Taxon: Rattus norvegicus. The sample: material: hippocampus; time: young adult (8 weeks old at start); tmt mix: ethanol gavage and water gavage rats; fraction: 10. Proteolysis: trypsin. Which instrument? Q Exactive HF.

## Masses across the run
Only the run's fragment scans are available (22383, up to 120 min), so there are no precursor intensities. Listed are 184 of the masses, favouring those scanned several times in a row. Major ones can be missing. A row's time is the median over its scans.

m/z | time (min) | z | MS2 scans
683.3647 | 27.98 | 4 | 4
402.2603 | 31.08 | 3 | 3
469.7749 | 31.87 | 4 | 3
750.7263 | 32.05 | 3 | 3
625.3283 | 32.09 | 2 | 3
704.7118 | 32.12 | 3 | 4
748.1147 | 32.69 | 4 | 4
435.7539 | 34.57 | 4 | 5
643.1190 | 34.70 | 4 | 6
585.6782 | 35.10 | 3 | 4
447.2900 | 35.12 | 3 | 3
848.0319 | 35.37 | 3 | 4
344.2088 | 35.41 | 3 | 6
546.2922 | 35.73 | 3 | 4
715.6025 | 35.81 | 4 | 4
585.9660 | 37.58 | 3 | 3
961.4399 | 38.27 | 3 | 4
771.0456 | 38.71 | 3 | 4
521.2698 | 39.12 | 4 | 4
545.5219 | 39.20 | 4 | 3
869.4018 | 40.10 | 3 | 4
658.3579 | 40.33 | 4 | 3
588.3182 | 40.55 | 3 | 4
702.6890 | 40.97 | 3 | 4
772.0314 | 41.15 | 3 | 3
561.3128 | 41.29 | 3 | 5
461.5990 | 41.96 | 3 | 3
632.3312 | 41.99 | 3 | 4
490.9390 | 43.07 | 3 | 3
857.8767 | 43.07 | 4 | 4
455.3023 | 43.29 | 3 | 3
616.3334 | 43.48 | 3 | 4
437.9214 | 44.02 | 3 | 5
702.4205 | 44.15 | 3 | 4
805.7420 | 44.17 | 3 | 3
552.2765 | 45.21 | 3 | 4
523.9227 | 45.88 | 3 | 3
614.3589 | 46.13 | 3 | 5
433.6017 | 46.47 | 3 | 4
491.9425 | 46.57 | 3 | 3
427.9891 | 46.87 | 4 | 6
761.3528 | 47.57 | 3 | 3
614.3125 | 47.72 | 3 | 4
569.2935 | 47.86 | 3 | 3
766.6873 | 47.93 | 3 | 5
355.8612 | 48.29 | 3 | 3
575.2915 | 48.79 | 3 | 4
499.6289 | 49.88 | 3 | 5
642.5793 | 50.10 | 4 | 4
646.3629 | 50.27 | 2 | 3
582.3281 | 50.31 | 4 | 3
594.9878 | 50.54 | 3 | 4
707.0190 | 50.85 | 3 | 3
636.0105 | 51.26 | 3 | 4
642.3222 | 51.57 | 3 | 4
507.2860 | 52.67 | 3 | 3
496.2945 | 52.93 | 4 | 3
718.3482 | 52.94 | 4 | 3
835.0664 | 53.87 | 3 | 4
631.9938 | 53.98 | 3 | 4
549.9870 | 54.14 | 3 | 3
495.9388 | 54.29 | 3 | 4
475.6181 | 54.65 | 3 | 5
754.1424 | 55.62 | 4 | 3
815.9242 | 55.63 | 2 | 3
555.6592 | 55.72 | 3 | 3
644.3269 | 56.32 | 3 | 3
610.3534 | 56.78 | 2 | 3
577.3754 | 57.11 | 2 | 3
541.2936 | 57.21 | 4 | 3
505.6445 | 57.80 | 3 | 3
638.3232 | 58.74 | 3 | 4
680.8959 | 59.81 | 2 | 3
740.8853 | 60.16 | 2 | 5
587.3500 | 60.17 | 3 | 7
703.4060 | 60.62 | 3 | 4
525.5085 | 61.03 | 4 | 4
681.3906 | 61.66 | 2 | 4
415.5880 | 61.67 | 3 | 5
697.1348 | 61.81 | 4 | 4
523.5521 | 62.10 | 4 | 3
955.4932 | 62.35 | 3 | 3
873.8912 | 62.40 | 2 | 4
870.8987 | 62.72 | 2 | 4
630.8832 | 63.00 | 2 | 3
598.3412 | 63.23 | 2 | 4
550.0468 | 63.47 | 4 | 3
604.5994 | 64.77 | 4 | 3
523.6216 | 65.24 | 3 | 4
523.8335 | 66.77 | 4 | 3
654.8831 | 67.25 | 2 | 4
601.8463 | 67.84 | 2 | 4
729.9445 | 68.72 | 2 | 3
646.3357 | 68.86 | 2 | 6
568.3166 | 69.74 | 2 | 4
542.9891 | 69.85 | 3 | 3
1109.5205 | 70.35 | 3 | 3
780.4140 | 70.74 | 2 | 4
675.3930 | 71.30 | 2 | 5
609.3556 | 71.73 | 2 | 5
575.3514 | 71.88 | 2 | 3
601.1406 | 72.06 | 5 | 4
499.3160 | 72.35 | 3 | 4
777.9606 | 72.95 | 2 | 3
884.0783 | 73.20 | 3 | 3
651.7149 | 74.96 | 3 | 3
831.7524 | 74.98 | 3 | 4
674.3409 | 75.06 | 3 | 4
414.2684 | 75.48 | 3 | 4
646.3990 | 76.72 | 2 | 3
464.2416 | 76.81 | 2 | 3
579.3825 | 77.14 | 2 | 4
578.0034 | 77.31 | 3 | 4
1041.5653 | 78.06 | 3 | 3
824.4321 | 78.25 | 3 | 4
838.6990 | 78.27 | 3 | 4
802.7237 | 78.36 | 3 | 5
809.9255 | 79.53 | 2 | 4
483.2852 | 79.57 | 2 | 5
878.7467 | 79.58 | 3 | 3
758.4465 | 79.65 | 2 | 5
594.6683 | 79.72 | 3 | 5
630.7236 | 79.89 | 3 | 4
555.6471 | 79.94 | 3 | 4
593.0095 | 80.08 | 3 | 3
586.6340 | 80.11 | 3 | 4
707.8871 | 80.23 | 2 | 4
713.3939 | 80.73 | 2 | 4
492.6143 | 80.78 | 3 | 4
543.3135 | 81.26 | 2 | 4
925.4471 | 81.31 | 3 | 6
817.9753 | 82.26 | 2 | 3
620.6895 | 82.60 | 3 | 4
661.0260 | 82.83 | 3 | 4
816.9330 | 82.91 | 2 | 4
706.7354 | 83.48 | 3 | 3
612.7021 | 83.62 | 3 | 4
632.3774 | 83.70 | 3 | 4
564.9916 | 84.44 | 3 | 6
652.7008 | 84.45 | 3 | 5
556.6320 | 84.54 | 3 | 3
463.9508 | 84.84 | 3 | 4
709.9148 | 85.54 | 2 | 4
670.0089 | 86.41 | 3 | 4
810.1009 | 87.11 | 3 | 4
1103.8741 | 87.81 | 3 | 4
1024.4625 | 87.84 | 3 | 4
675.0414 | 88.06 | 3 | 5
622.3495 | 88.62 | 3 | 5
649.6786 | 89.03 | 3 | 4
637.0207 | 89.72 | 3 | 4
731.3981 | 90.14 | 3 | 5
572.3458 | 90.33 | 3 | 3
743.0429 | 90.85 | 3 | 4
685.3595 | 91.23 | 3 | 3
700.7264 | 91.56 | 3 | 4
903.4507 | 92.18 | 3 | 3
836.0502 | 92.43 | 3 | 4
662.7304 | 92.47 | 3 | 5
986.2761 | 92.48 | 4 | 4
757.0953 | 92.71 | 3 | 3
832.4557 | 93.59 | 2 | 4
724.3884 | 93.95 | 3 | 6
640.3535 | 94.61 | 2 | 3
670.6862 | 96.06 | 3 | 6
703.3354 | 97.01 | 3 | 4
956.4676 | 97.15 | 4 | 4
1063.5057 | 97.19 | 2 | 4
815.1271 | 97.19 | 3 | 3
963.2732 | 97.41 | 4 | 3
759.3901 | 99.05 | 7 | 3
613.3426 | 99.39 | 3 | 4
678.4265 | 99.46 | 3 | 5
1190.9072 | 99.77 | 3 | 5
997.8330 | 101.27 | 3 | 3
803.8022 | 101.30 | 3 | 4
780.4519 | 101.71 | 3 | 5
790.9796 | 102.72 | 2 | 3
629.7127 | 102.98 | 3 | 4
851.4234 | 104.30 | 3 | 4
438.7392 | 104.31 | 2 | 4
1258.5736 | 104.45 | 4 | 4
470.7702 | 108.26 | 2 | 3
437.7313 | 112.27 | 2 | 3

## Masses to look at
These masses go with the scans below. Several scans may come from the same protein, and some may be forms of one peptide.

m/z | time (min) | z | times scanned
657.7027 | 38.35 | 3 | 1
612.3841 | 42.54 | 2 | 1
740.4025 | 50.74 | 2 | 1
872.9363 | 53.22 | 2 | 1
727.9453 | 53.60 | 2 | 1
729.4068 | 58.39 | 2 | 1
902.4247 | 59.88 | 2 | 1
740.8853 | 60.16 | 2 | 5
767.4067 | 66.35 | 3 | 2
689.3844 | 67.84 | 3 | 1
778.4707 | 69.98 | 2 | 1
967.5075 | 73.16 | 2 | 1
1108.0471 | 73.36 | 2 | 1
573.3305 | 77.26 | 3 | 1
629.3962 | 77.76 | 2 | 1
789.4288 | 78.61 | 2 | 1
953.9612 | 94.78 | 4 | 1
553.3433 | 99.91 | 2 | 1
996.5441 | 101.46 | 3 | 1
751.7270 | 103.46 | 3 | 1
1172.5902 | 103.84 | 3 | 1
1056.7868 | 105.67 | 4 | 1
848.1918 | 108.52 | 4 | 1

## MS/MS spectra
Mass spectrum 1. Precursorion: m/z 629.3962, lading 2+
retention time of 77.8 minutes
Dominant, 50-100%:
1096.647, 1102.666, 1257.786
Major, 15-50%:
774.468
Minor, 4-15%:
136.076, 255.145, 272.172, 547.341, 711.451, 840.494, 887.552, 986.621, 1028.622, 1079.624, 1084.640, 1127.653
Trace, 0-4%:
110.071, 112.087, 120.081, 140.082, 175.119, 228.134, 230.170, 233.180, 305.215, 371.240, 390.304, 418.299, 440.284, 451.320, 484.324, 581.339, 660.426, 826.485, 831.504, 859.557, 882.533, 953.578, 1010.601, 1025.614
Possible identities:
1) (tmtpro)-LELNIVPR, 0.99
From: Phosphatidylinositol 4-kinase type 2-alpha (Pi4k2a, Q99M64)
Identified fragments: y1 (175.119), y2 (272.172), y3 (371.240), y4 (484.324), y6 (711.451), y7 (840.494), b1 (418.299), b2 (547.341), b3 (660.426), b4 (774.468), b5 (887.552), b6 (986.621), y2-NH3 (255.145), y5-NH3 (581.339), a1 (390.304), a5 (859.557), p (1257.786), internal-LNIV (440.284), immonium R-NH3 (112.087), tag ion (305.215)

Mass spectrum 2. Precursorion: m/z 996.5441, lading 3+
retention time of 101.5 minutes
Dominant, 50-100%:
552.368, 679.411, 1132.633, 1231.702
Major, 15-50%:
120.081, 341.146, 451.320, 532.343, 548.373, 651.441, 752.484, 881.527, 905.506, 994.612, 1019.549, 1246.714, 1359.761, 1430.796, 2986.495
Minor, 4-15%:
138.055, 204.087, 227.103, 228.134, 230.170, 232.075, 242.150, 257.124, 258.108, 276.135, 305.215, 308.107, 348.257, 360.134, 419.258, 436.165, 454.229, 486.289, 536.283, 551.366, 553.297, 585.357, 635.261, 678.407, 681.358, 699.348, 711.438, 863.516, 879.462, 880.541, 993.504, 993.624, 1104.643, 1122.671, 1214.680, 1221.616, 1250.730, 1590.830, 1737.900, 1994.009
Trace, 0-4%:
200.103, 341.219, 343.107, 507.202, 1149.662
Possible identities:
1) (tmtpro)-NLFPENLVQAC(cam)FQQIQ(deam)TVTK(tmtpro), 0.95
From: Excitatory amino acid transporter 2 (Slc1a2, P31596)
Identified fragments: y1 (451.320), y2 (552.368), y3 (651.441), y4 (752.484), y5 (881.527), y6 (994.612), y7 (1122.671), y8 (1250.730), b1 (419.258), b2 (532.343), b3 (679.411), b5 (905.506), b6 (1019.549), b7 (1132.633), b8 (1231.702), b9 (1359.761), b10 (1430.796), b11 (1590.830), b12 (1737.900), b14 (1994.009), y5-H2O (863.516), b8-NH3 (1214.680), a7 (1104.643), internal-QA (200.103), internal-PE (227.103), internal-NL (228.134), internal-AC(cam) (232.075), internal-QI (242.150), internal-QQ (257.124), internal-FQ (276.135), internal-C(cam)F (308.107), internal-PEN (341.146), internal-LVQ (341.219), internal-QAC(cam) (360.134), internal-C(cam)FQ (436.165), internal-PENL (454.229), internal-QAC(cam)F (507.202), internal-PENLV (553.297), internal-PENLVQ (681.358), immonium F (120.081), tag ion (305.215)

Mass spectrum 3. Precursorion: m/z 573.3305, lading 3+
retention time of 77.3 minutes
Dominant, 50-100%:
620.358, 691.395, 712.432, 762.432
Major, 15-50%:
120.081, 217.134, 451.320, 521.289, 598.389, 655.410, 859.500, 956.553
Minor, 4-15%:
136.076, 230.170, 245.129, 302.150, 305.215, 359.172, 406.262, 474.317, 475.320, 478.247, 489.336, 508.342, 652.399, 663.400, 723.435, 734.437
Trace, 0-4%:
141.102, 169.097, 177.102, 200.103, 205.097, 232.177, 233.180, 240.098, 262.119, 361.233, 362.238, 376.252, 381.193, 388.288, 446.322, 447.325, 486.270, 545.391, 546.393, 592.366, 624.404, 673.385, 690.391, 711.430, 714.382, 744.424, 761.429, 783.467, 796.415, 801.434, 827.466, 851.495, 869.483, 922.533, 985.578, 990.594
Possible identities:
1) (tmtpro)-TDVAAPFGGFK(tmtpro), 0.99
From: Cytosolic 10-formyltetrahydrofolate dehydrogenase (Aldh1l1, P28037)
Identified fragments: y1 (451.320), y2 (598.389), y3 (655.410), y4 (712.432), y6 (956.553), b1 (406.262), b2 (521.289), b3 (620.358), b4 (691.395), b5 (762.432), b4-H2O (673.385), b5-H2O (744.424), a3 (592.366), a4 (663.400), a5 (734.437), internal-AP-CO (141.102), internal-AP (169.097), internal-FG-CO (177.102), internal-FG (205.097), internal-PF-CO (217.134), internal-PF (245.129), internal-FGG (262.119), internal-PFG (302.150), internal-PFGG (359.172), immonium F (120.081), tag ion (305.215)

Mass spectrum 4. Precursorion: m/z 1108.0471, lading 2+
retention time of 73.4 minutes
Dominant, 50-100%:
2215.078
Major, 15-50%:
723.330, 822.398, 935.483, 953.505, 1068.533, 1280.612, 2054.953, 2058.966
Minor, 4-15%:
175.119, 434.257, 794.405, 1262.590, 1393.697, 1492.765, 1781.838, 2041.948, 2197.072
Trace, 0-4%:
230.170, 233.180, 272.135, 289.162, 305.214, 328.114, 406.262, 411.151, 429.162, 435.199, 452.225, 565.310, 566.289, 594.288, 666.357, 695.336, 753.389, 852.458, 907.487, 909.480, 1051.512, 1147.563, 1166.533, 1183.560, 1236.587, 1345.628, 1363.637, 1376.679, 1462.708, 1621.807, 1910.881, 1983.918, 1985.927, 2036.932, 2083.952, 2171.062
Possible identities:
1) (tmtpro)-EC(cam)EVLPDDTVSTLYNR, 0.99
From: Cytosolic 10-formyltetrahydrofolate dehydrogenase (Aldh1l1, P28037)
Identified fragments: y1 (175.119), y2 (289.162), y3 (452.225), y4 (565.310), y5 (666.357), y6 (753.389), y7 (852.458), y8 (953.505), y9 (1068.533), y10 (1183.560), y11 (1280.612), y12 (1393.697), y13 (1492.765), y14 (1621.807), y15 (1781.838), b1 (434.257), b2 (594.288), b3 (723.330), b4 (822.398), b5 (935.483), b7 (1147.563), b8 (1262.590), b9 (1363.637), b10 (1462.708), y2-NH3 (272.135), y3-NH3 (435.199), y9-NH3 (1051.512), y10-NH3 (1166.533), y12-NH3 (1376.679), b9-H2O (1345.628), a1 (406.262), a2 (566.289), a3 (695.336), a4 (794.405), a5 (907.487), p (2215.078), internal-PDD (328.114), internal-PDDT (429.162), tag ion (305.214)

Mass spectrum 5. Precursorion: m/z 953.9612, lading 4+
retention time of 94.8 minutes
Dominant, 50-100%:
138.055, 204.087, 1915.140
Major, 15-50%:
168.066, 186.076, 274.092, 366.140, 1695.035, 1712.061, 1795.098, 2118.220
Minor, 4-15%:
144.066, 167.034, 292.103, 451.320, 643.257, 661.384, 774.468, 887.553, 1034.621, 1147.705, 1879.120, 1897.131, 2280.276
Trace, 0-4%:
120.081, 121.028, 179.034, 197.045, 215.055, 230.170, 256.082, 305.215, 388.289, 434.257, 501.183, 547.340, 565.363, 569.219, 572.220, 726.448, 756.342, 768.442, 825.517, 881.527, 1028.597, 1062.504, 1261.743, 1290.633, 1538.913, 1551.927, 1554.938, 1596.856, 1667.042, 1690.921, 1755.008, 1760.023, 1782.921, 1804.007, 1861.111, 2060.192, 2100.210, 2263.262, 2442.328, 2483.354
Possible identities:
1) (tmtpro)-ELNILFLNK(tmtpro) carrying about 2101 Da of N-glycan of unsettled composition, 0.90
From: Cell adhesion molecule 2 (Cadm2, Q1WIM2)
Identified fragments: y1 (451.320), y2 (565.363), y4 (825.517), b1 (434.257), b2 (547.340), b3 (661.384), b4 (774.468), b5 (887.553), b6 (1034.621), b7 (1147.705), b8 (1261.743), HexNAc fragment oxonium (138.055), HexNAc fragment oxonium (144.066), HexNAc-2H2O oxonium (168.066), HexNAc-H2O oxonium (186.076), HexNAc oxonium (204.087), NeuAc-H2O oxonium (274.092), NeuAc oxonium (292.103), HexHexNAc oxonium (366.140), Y0 (1712.061), Y1 (1915.140), Y2 (2118.220), Y3 (2280.276), Y4 (2442.328), immonium F (120.081), tag ion (305.215)

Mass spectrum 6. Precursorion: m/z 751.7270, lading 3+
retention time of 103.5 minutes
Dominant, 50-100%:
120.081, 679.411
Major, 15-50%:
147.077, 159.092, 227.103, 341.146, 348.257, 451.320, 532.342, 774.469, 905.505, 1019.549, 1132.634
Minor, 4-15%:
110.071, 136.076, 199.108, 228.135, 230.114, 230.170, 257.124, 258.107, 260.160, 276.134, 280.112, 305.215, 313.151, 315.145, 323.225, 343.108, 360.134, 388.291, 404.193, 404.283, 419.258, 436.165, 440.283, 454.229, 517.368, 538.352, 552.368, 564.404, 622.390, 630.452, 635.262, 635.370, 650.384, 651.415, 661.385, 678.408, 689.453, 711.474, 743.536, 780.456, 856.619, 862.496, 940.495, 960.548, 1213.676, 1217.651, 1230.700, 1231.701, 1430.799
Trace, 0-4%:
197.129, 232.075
Relative to scan 2, this peptide measures about 734.45 Da lighter. The peaks in common include scan 2's b1, b2, b3, b5, b6, b7, b8 and b10. Shifted by that mass: that scan's y5 to 147.077 (y1 here), y6 to 260.160 (y2 here).
Possible identities:
1) (tmtpro)-NLFPENLVQAC(cam)FQQIQ, 0.99
From: Excitatory amino acid transporter 2 (Slc1a2, P31596)
Identified fragments: y1 (147.077), y2 (260.160), b1 (419.258), b2 (532.342), b3 (679.411), b5 (905.505), b6 (1019.549), b7 (1132.634), b8 (1231.701), b10 (1430.799), a3 (651.415), internal-PE-CO (199.108), internal-PE (227.103), internal-NL (228.135), internal-AC(cam) (232.075), internal-QQ (257.124), internal-FQ (276.134), internal-PEN (341.146), internal-QAC(cam) (360.134), internal-FQQ (404.193), internal-C(cam)FQ (436.165), internal-PENL (454.229), immonium F (120.081), tag ion (305.215)

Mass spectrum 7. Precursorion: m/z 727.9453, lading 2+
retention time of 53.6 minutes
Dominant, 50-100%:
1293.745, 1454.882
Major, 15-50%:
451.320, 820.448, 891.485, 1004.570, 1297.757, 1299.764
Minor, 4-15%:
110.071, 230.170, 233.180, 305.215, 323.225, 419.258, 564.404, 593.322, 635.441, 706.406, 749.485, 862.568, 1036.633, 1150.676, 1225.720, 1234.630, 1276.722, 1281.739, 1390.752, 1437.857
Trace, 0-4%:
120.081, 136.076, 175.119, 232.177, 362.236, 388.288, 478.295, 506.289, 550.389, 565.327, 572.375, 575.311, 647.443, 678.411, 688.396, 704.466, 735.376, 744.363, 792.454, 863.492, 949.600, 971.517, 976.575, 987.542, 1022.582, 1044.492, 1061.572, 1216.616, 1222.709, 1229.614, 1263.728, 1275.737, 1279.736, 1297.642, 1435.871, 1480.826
Possible identities:
1) (tmtpro)-NSSLNALK(tmtpro), 0.99
From: Sorbin and SH3 domain containing 2 (Sorbs2, A0ABK0LBD9)
Identified fragments: y1 (451.320), y2 (564.404), y3 (635.441), y4 (749.485), y5 (862.568), y6 (949.600), y7 (1036.633), b1 (419.258), b2 (506.289), b3 (593.322), b4 (706.406), b5 (820.448), b6 (891.485), b7 (1004.570), b3-H2O (575.311), b4-H2O (688.396), b7-NH3 (987.542), a2 (478.295), a3 (565.327), a4 (678.411), a5 (792.454), a6 (863.492), a7 (976.575), p (1454.882), tag ion (305.215)

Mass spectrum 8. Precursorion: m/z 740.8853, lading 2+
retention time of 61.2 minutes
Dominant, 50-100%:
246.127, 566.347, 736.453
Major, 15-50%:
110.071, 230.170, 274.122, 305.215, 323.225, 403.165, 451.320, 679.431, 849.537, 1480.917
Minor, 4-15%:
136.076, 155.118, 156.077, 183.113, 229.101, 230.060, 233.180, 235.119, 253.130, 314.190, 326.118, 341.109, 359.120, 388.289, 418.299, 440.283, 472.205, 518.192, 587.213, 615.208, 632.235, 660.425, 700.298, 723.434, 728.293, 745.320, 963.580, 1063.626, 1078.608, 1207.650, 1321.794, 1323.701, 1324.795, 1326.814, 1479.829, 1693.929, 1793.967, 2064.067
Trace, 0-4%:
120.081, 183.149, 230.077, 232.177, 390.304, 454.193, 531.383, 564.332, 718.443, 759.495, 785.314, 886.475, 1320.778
Possible identities:
1) C(cam)LEDNLGIDK(tmtpro), 0.99
From: Excitatory amino acid transporter 2 (Slc1a2, P31596)
Identified fragments: y1 (451.320), y2 (566.347), y3 (679.431), y4 (736.453), y5 (849.537), y6 (963.580), y7 (1078.608), y8 (1207.650), b2 (274.122), b3 (403.165), b4 (518.192), b5 (632.235), b6 (745.320), y4-H2O (718.443), b5-NH3 (615.208), b6-NH3 (728.293), b7-NH3 (785.314), a2 (246.127), internal-DN (230.077), internal-EDN-H2O (341.109), internal-EDN (359.120), internal-LEDN (472.205), tag ion (305.215)

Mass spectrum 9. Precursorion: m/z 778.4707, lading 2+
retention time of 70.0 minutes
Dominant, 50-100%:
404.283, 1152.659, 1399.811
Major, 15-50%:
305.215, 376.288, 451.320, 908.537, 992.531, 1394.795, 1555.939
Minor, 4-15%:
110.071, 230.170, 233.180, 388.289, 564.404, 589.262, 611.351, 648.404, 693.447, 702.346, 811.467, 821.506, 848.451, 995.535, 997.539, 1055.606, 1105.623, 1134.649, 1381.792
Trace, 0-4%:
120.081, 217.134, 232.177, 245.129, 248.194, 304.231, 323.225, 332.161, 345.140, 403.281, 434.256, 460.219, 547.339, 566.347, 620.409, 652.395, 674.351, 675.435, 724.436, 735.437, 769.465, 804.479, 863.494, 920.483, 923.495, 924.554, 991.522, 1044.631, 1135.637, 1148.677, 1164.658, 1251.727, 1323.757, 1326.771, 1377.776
Possible identities:
1) (tmtpro)-VPFSQEIK(tmtpro), 0.99
From: Phosphatidylinositol 4-kinase type 2-alpha (Pi4k2a, Q99M64)
Identified fragments: y1 (451.320), y2 (564.404), y3 (693.447), y4 (821.506), y5 (908.537), y6 (1055.606), y7 (1152.659), b1 (404.283), b3 (648.404), b4 (735.437), b5 (863.494), b6 (992.531), b7 (1105.623), y3-H2O (675.435), y4-NH3 (804.479), y7-H2O (1134.649), y7-NH3 (1135.637), a1 (376.288), a3 (620.409), p-H2O^2+ (769.465), p (1555.939), internal-PF-CO (217.134), internal-PF (245.129), internal-PFS (332.161), internal-SQE (345.140), internal-PFSQ (460.219), internal-PFSQE (589.262), internal-PFSQEI (702.346), immonium F (120.081), tag ion (305.215)

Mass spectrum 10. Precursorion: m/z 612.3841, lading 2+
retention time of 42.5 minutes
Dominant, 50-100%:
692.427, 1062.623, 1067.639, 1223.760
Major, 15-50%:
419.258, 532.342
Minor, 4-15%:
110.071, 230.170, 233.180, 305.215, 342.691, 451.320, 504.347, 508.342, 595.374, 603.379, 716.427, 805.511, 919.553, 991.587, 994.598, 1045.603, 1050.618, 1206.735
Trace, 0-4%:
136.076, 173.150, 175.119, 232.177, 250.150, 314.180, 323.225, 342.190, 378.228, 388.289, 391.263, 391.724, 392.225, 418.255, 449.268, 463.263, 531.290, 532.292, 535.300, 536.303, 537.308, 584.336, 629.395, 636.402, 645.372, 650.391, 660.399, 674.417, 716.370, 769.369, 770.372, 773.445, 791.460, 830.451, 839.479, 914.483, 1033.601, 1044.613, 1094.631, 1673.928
Possible identities:
1) (tmtpro)-GAVPSGK(tmtpro), 0.30
From: Transcriptional regulating factor 1 (Trerf1, A0A0G2K2H9), if the peptide is right
Identified fragments: y1 (451.320), y2 (508.342), y3 (595.374), y4 (692.427), b3 (532.342), b4 (629.395), b5 (716.427), b6 (773.445), y4-H2O (674.417), a3 (504.347), p-H2O^2+ (603.379), p (1223.760), tag ion (305.215)

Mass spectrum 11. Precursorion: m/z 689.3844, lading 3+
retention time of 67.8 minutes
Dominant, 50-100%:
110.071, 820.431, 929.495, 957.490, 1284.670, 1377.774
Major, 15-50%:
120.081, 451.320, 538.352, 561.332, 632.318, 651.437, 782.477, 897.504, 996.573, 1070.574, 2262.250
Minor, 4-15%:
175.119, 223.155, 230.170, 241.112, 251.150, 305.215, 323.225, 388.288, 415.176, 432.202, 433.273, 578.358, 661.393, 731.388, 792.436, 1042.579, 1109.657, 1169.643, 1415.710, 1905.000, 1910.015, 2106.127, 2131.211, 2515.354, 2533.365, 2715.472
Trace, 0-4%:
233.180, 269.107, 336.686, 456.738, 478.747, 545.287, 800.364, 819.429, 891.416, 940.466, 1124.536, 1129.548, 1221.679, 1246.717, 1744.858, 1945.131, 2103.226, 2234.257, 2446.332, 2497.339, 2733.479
Possible identities:
1) (tmtpro)-QQQMHIVDMLSK(tmtpro), 0.99
From: Afadin (Afdn, O35889)
Identified fragments: y1 (451.320), y2 (538.352), y3 (651.437), y4 (782.477), y5 (897.504), y6 (996.573), y7 (1109.657), y8 (1246.717), b1 (433.273), b2 (561.332), b4 (820.431), b5 (957.490), b6 (1070.574), b7 (1169.643), b8 (1284.670), b9 (1415.710), b5-NH3 (940.466), a3 (661.393), a4 (792.436), a5 (929.495), a6 (1042.579), internal-HI-CO (223.155), internal-MH-CO (241.112), internal-HI (251.150), internal-MH (269.107), immonium H (110.071), tag ion (305.215)

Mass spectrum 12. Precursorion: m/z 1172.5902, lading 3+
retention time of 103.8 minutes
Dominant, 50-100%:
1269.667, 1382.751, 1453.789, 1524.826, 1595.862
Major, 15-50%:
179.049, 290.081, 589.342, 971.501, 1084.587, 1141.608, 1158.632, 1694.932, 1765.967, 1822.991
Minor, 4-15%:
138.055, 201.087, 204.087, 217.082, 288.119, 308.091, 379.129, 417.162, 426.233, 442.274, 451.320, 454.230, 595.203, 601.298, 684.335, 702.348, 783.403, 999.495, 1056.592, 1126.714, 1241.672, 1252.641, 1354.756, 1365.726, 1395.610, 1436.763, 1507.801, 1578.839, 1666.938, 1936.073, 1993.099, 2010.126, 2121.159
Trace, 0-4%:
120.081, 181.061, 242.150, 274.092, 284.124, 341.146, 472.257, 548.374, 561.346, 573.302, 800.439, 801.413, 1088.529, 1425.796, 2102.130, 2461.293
Possible identities:
1) (tmtpro)-HFPNGNLGQLAAAVAGLGQPDAGLFTVSEAEC(cam), 0.99
From: Netrin receptor UNC5A (Unc5a, O08721)
Identified fragments: y1 (179.049), y2 (308.091), y3 (379.129), y5 (595.203), y13 (1395.610), b1 (442.274), b2 (589.342), b4 (800.439), b6 (971.501), b7 (1084.587), b8 (1141.608), b9 (1269.667), b10 (1382.751), b11 (1453.789), b12 (1524.826), b13 (1595.862), b14 (1694.932), b15 (1765.967), b16 (1822.991), b17 (1936.073), b18 (1993.099), b19 (2121.159), b23 (2461.293), y2-H2O (290.081), b9-NH3 (1252.641), b10-NH3 (1365.726), b11-NH3 (1436.763), b12-NH3 (1507.801), b13-NH3 (1578.839), a2 (561.346), a7 (1056.592), a9 (1241.672), a10 (1354.756), a11 (1425.796), a14 (1666.938), internal-EA (201.087), internal-SE (217.082), internal-QL (242.150), internal-PDA (284.124), internal-SEA (288.119), internal-QPD (341.146), internal-SEAE (417.162), internal-PDAGL (454.230), internal-PDAGLF (601.298), immonium F (120.081)

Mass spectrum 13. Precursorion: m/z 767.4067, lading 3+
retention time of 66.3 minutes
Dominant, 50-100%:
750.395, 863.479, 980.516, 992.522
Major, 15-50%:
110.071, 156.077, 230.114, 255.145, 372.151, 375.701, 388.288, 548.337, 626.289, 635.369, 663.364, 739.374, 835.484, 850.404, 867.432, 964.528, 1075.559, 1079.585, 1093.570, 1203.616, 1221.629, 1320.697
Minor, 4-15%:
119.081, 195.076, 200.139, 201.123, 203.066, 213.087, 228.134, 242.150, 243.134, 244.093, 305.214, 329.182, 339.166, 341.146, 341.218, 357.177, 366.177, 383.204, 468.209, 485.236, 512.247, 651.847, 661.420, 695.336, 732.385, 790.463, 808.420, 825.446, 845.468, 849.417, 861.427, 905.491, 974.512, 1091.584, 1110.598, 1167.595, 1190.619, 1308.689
Possible identities: no confident match

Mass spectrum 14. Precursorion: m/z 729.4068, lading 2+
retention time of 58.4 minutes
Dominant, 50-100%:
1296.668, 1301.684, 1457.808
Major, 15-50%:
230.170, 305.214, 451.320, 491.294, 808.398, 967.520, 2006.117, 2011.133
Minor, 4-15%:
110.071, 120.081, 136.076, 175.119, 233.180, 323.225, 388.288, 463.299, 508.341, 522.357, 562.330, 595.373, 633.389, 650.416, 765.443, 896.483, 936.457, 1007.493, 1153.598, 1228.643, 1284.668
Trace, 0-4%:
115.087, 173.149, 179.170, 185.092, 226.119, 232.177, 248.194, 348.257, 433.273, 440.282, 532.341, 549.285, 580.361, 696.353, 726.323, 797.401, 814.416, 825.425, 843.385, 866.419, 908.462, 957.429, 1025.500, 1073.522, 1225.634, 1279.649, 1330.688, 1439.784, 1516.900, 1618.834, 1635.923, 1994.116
Possible identities:
1) (tmtpro)-WAMDQAK(tmtpro), 0.99
From: Heparan sulfate 2-O-sulfotransferase 1 (Hs2st1, G3V7N0)
Identified fragments: y1 (451.320), y2 (522.357), y3 (650.416), y4 (765.443), y5 (896.483), y6 (967.520), b1 (491.294), b2 (562.330), b4 (808.398), b5 (936.457), b6 (1007.493), y3-NH3 (633.389), a1 (463.299), a5 (908.462), p (1457.808), tag ion (305.214)

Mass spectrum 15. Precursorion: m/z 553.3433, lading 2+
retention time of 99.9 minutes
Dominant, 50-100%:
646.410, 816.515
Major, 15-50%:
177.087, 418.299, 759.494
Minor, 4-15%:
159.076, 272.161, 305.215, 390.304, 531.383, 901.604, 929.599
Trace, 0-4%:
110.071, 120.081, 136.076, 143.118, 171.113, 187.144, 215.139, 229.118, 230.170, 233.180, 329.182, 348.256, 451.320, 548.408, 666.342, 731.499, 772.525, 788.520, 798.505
Possible identities: none found

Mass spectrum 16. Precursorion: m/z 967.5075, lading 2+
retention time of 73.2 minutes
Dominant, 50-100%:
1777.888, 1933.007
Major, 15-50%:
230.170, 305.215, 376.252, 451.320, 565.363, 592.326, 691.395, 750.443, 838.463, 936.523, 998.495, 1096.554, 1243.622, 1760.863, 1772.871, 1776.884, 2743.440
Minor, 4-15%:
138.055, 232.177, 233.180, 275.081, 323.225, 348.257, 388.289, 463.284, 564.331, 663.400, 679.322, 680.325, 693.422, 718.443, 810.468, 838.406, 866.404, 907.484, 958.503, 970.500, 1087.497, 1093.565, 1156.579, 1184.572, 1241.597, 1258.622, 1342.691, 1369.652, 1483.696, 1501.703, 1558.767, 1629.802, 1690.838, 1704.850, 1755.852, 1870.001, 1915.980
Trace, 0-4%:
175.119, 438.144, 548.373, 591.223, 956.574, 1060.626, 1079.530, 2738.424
Possible identities:
1) (tmtpro)-ASEVFC(cam)WGQNK(tmtpro), 0.99
From: Probable E3 ubiquitin-protein ligase HERC4 (Herc4, Q5PQN1)
Identified fragments: y1 (451.320), y2 (565.363), y3 (693.422), y4 (750.443), y5 (936.523), y6 (1096.554), y7 (1243.622), y8 (1342.691), y10 (1558.767), b1 (376.252), b2 (463.284), b3 (592.326), b4 (691.395), b5 (838.463), b6 (998.495), b7 (1184.572), b8 (1241.597), b9 (1369.652), b10 (1483.696), y6-NH3 (1079.530), a1 (348.257), a3 (564.331), a4 (663.400), a5 (810.468), a6 (970.500), a7 (1156.579), p-H2O^2+ (958.503), tag ion (305.215)

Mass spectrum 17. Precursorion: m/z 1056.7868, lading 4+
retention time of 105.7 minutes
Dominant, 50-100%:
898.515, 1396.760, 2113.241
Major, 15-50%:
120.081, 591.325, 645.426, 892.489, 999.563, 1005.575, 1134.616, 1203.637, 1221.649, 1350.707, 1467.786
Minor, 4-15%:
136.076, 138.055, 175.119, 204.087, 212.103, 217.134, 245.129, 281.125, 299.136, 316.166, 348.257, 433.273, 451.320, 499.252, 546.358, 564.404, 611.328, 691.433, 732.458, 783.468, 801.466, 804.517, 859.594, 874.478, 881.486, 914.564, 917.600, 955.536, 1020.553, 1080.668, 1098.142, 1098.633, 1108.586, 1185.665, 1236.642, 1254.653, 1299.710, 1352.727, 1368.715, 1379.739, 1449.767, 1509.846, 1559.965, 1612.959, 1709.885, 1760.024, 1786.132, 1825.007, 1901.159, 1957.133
Possible identities:
1) (tmtpro)-QLVSC(cam)LESFVNQEDSASSNPFALPNSVTPPLPTFAR, 0.99
From: WD repeat domain 59 (Wdr59, A0A8I6G9F8)
Identified fragments: y1 (175.119), y5 (591.325), y7 (801.466), y8 (898.515), y9 (999.563), y10 (1098.633), y11 (1185.665), y12 (1299.710), y13 (1396.760), y14 (1509.846), y17 (1825.007), b1 (433.273), b2 (546.358), b3 (645.426), b4 (732.458), b5 (892.489), b6 (1005.575), b7 (1134.616), b8 (1221.649), b9 (1368.715), b10 (1467.786), b12 (1709.885), y8-NH3 (881.486), y13-NH3 (1379.739), b5-H2O (874.478), b8-H2O (1203.637), b9-H2O (1350.707), b10-H2O (1449.767), internal-NP (212.103), internal-PF-CO (217.134), internal-PF (245.129), internal-SNP-H2O (281.125), internal-SNP (299.136), internal-PFA (316.166), internal-PNSVT (499.252), immonium F (120.081)

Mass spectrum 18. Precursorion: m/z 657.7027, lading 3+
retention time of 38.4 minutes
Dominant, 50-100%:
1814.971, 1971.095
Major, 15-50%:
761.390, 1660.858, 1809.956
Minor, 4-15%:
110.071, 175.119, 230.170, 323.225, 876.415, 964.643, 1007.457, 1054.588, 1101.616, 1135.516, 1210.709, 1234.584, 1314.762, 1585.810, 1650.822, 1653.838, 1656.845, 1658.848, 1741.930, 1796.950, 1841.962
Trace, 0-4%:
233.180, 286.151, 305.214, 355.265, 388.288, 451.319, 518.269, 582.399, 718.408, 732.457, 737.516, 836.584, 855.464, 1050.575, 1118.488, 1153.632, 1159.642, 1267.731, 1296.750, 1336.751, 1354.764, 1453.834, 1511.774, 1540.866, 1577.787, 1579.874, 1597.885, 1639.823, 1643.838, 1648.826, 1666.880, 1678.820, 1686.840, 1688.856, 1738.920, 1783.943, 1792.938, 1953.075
Possible identities:
1) (tmtpro)-K(tmtpro)VQMDGSVSGAQR, 0.99
From: PTPRF interacting protein alpha 1 (Ppfia1, A0A0G2K3L9)
Identified fragments: y1 (175.119), y5 (518.269), y8 (761.390), y9 (876.415), y10 (1007.457), y11 (1135.516), y12 (1234.584), b1 (737.516), b2 (836.584), b3 (964.643), b5 (1210.709), b6 (1267.731), b7 (1354.764), b8 (1453.834), b9 (1540.866), b10 (1597.885), y2-NH3 (286.151), y11-NH3 (1118.488), b7-H2O (1336.751), b8-H2O^2+ (718.408), b10-H2O (1579.874), p (1971.095), tag ion (305.214)

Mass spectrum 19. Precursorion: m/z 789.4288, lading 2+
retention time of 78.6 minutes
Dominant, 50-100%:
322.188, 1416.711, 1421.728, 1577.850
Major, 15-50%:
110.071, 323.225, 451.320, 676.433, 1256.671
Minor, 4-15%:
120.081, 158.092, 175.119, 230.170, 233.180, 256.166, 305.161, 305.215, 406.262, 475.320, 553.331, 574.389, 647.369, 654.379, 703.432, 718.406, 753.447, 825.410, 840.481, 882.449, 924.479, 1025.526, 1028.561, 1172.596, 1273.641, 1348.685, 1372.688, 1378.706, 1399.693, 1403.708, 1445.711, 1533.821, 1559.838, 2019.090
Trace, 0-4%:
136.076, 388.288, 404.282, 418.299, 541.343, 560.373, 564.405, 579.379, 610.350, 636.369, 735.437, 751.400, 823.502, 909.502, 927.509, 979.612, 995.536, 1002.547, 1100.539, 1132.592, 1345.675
Possible identities:
1) (tmtpro)-TFTVSSTLDFR, 0.99
From: Cell adhesion molecule 2 (Cadm2, Q1WIM2)
Identified fragments: y1 (175.119), y2 (322.188), y7 (825.410), y8 (924.479), y9 (1025.526), y10 (1172.596), b1 (406.262), b2 (553.331), b3 (654.379), b4 (753.447), b5 (840.481), b6 (927.509), b7 (1028.561), b9 (1256.671), y1-NH3 (158.092), y2-NH3 (305.161), b3-H2O (636.369), b4-H2O (735.437), b6-H2O (909.502), p (1577.850), immonium F (120.081), tag ion (305.215)

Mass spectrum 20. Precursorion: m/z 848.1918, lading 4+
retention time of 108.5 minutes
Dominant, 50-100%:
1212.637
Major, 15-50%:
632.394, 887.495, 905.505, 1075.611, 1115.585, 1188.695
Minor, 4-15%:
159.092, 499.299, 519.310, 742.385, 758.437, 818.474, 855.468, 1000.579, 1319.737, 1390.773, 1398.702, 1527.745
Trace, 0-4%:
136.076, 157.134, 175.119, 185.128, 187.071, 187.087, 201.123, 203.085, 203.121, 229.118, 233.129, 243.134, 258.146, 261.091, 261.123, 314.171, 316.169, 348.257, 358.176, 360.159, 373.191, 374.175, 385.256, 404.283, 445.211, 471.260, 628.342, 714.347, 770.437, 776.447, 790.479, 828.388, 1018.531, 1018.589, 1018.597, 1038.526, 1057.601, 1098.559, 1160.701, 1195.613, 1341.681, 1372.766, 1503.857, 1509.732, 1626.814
Possible identities:
1) (tmtpro)-VDIWSLGIMAIEMVEGEPPYLNENPLR, 0.99
From: Serine/threonine-protein kinase PAK 3 (Pak3, Q62829) (or a close relative)
Identified fragments: y1 (175.119), y3 (385.256), y4 (499.299), y5 (628.342), y6 (742.385), y7 (855.468), y8 (1018.531), y9 (1115.585), y10 (1212.637), y11 (1341.681), y12 (1398.702), y13 (1527.745), y14 (1626.814), b1 (404.283), b2 (519.310), b3 (632.394), b4 (818.474), b5 (905.505), b6 (1018.589), b7 (1075.611), b8 (1188.695), b9 (1319.737), b10 (1390.773), b11 (1503.857), y9-NH3 (1098.559), y10-NH3 (1195.613), y13-H2O (1509.732), b5-H2O (887.495), b6-H2O (1000.579), b7-H2O (1057.601), b10-H2O (1372.766), a4 (790.479), a8 (1160.701), internal-AI-CO (157.134), internal-AI (185.128), internal-EG (187.071), internal-SL (201.123), internal-MA (203.085), internal-DI (229.118), internal-PY-CO (233.129), internal-IE (243.134), internal-SLG (258.146), internal-EM (261.091), internal-PY (261.123), internal-AIE (314.171), internal-IMA (316.169), internal-PPY (358.176), internal-EMV (360.159), internal-GIMA (373.191), internal-IEM (374.175), internal-MAIE (445.211), internal-PPYL (471.260), internal-PPYLNE (714.347), immonium Y (136.076), immonium W (159.092)

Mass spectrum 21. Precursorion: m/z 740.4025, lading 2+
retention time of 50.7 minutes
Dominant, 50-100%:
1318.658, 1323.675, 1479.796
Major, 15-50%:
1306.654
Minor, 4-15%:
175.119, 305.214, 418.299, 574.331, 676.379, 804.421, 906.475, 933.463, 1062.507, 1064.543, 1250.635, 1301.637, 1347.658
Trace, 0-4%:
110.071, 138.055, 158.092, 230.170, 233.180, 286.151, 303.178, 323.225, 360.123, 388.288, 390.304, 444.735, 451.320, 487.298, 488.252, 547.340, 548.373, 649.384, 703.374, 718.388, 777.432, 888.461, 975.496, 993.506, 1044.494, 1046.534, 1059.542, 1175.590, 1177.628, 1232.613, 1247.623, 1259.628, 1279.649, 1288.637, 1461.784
Possible identities:
1) (tmtpro)-IEETESALQR, 0.99
From: Janus kinase and microtubule interacting protein 3 (Jakmip3, D3ZXX4)
Identified fragments: y1 (175.119), y2 (303.178), y4 (487.298), y5 (574.331), y6 (703.374), y7 (804.421), y8 (933.463), y9 (1062.507), b1 (418.299), b2 (547.340), b3 (676.379), b4 (777.432), b5 (906.475), b6 (993.506), b7 (1064.543), b8 (1177.628), y1-NH3 (158.092), y2-NH3 (286.151), y9-H2O (1044.494), b5-H2O (888.461), b6-H2O (975.496), b7-H2O (1046.534), a1 (390.304), p (1479.796), tag ion (305.214)

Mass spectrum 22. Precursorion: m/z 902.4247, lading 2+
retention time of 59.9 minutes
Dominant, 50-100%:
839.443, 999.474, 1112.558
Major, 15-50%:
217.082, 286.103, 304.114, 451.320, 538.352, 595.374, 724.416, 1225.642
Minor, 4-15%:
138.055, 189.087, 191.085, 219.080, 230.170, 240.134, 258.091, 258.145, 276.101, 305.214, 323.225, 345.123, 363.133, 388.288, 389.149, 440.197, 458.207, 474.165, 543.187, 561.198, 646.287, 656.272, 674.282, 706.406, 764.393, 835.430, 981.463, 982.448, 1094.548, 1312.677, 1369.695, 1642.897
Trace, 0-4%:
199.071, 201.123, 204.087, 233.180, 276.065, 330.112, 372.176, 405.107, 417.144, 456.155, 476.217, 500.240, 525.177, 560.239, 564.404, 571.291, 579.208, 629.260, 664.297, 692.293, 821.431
Possible identities:
1) SESMGSLLC(cam)DEGSK(tmtpro), 0.99
From: Sorbin and SH3 domain containing 2 (Sorbs2, A0ABK0LBD9)
Identified fragments: y1 (451.320), y2 (538.352), y3 (595.374), y4 (724.416), y5 (839.443), y6 (999.474), y7 (1112.558), y8 (1225.642), y9 (1312.677), y10 (1369.695), b2 (217.082), b3 (304.114), b6 (579.208), b7 (692.293), y4-H2O (706.406), y5-H2O (821.431), y6-H2O (981.463), y6-NH3 (982.448), y7-H2O (1094.548), b2-H2O (199.071), b3-H2O (286.103), b4-H2O (417.144), b5-H2O (474.165), b6-H2O (561.198), b7-H2O (674.282), a2 (189.087), a7 (664.297), internal-SM-CO (191.085), internal-SL (201.123), internal-SM (219.080), internal-GSL-H2O (240.134), internal-SMG-H2O (258.091), internal-GSL (258.145), internal-C(cam)D (276.065), internal-SMG (276.101), internal-SMGS (363.133), internal-LC(cam)D (389.149), internal-C(cam)DE (405.107), tag ion (305.214)

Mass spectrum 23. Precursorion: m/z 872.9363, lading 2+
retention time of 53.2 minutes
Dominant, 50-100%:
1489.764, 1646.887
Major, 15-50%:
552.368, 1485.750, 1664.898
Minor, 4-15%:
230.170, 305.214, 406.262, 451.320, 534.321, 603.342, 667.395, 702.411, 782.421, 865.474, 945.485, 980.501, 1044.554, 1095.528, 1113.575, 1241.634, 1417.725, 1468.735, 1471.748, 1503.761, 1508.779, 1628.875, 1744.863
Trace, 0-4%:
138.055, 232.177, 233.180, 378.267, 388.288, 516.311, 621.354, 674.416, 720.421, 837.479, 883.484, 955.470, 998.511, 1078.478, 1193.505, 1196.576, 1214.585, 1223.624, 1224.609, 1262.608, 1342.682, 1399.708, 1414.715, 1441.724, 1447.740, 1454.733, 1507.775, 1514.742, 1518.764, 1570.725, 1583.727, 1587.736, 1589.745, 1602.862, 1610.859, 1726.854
Possible identities:
1) (tmtpro)-TQS(ph)VYDDTK(tmtpro), 0.99
From: Excitatory amino acid transporter 2 (Slc1a2, P31596)
Identified fragments: y1 (451.320), y2 (552.368), y3 (667.395), y4 (782.421), y5 (945.485), y6 (1044.554), b1 (406.262), b2 (534.321), b6 (1078.478), b7 (1193.505), y7-H3PO4 (1113.575), y8-H3PO4 (1241.634), b2-H2O (516.311), b3-H3PO4 (603.342), b4-H3PO4 (702.411), b5-H3PO4 (865.474), b6-H3PO4 (980.501), b7-H3PO4 (1095.528), b8-H3PO4 (1196.576), a1 (378.267), p (1744.863), tag ion (305.214)

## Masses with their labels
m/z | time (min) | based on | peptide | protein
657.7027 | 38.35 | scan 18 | (tmtpro)-K(tmtpro)VQMDGSVSGAQR | Ppfia1
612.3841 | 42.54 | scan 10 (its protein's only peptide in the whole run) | (tmtpro)-GAVPSGK(tmtpro) (only a guess) | Trerf1, if the peptide is right (rests on one peptide)
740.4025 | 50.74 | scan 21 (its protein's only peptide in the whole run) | (tmtpro)-IEETESALQR | Jakmip3 (rests on one peptide)
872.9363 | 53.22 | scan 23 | (tmtpro)-TQS(ph)VYDDTK(tmtpro) | Slc1a2
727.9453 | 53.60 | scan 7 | (tmtpro)-NSSLNALK(tmtpro) | Sorbs2
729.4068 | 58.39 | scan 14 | (tmtpro)-WAMDQAK(tmtpro) | Hs2st1
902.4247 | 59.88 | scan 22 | SESMGSLLC(cam)DEGSK(tmtpro) | Sorbs2
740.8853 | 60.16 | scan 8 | C(cam)LEDNLGIDK(tmtpro) | Slc1a2
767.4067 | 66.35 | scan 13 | unknown | -
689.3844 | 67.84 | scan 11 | (tmtpro)-QQQMHIVDMLSK(tmtpro) | Afdn
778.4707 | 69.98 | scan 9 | (tmtpro)-VPFSQEIK(tmtpro) | Pi4k2a
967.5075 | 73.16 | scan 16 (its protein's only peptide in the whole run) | (tmtpro)-ASEVFC(cam)WGQNK(tmtpro) | Herc4 (rests on one peptide)
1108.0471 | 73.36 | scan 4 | (tmtpro)-EC(cam)EVLPDDTVSTLYNR | Aldh1l1
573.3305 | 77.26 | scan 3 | (tmtpro)-TDVAAPFGGFK(tmtpro) | Aldh1l1
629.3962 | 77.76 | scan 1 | (tmtpro)-LELNIVPR | Pi4k2a
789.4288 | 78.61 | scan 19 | (tmtpro)-TFTVSSTLDFR | Cadm2
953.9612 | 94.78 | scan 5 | (tmtpro)-ELNILFLNK(tmtpro), glycosylated (about 2101 Da of glycan, composition uncertain) | Cadm2
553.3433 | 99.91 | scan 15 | unknown | -
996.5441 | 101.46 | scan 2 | (tmtpro)-NLFPENLVQAC(cam)FQQIQ(deam)TVTK(tmtpro) | Slc1a2
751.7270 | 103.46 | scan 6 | (tmtpro)-NLFPENLVQAC(cam)FQQIQ | Slc1a2
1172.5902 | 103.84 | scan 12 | (tmtpro)-HFPNGNLGQLAAAVAGLGQPDAGLFTVSEAEC(cam) | Unc5a
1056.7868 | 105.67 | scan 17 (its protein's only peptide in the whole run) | (tmtpro)-QLVSC(cam)LESFVNQEDSASSNPFALPNSVTPPLPTFAR | Wdr59 (rests on one peptide)
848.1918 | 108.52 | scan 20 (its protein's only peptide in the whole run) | (tmtpro)-VDIWSLGIMAIEMVEGEPPYLNENPLR | Pak3 (or a close relative) (rests on one peptide)

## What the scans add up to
- Scans 1 and 9: 2 peptides of Phosphatidylinositol 4-kinase type 2-alpha (Pi4k2a, Q99M64). These scans cover residues 202-209 and 373-380 of its 478 residues.
- Scans 2, 6, 8 and 23: 4 peptides of Excitatory amino acid transporter 2 (Slc1a2, P31596). These scans cover residues 174-193, 373-382 and 518-526 of its 573 residues.
- Scans 3 and 4: 2 peptides of Cytosolic 10-formyltetrahydrofolate dehydrogenase (Aldh1l1, P28037). These scans cover residues 151-166 and 866-876 of its 902 residues.
- Scans 5 and 19: 2 peptides of Cell adhesion molecule 2 (Cadm2, Q1WIM2). These scans cover residues 181-191 and 280-288 of its 435 residues.
- Scans 7 and 22: 2 peptides of Sorbin and SH3 domain containing 2 (Sorbs2, A0ABK0LBD9). These scans cover residues 597-610 and 966-973 of its 1295 residues.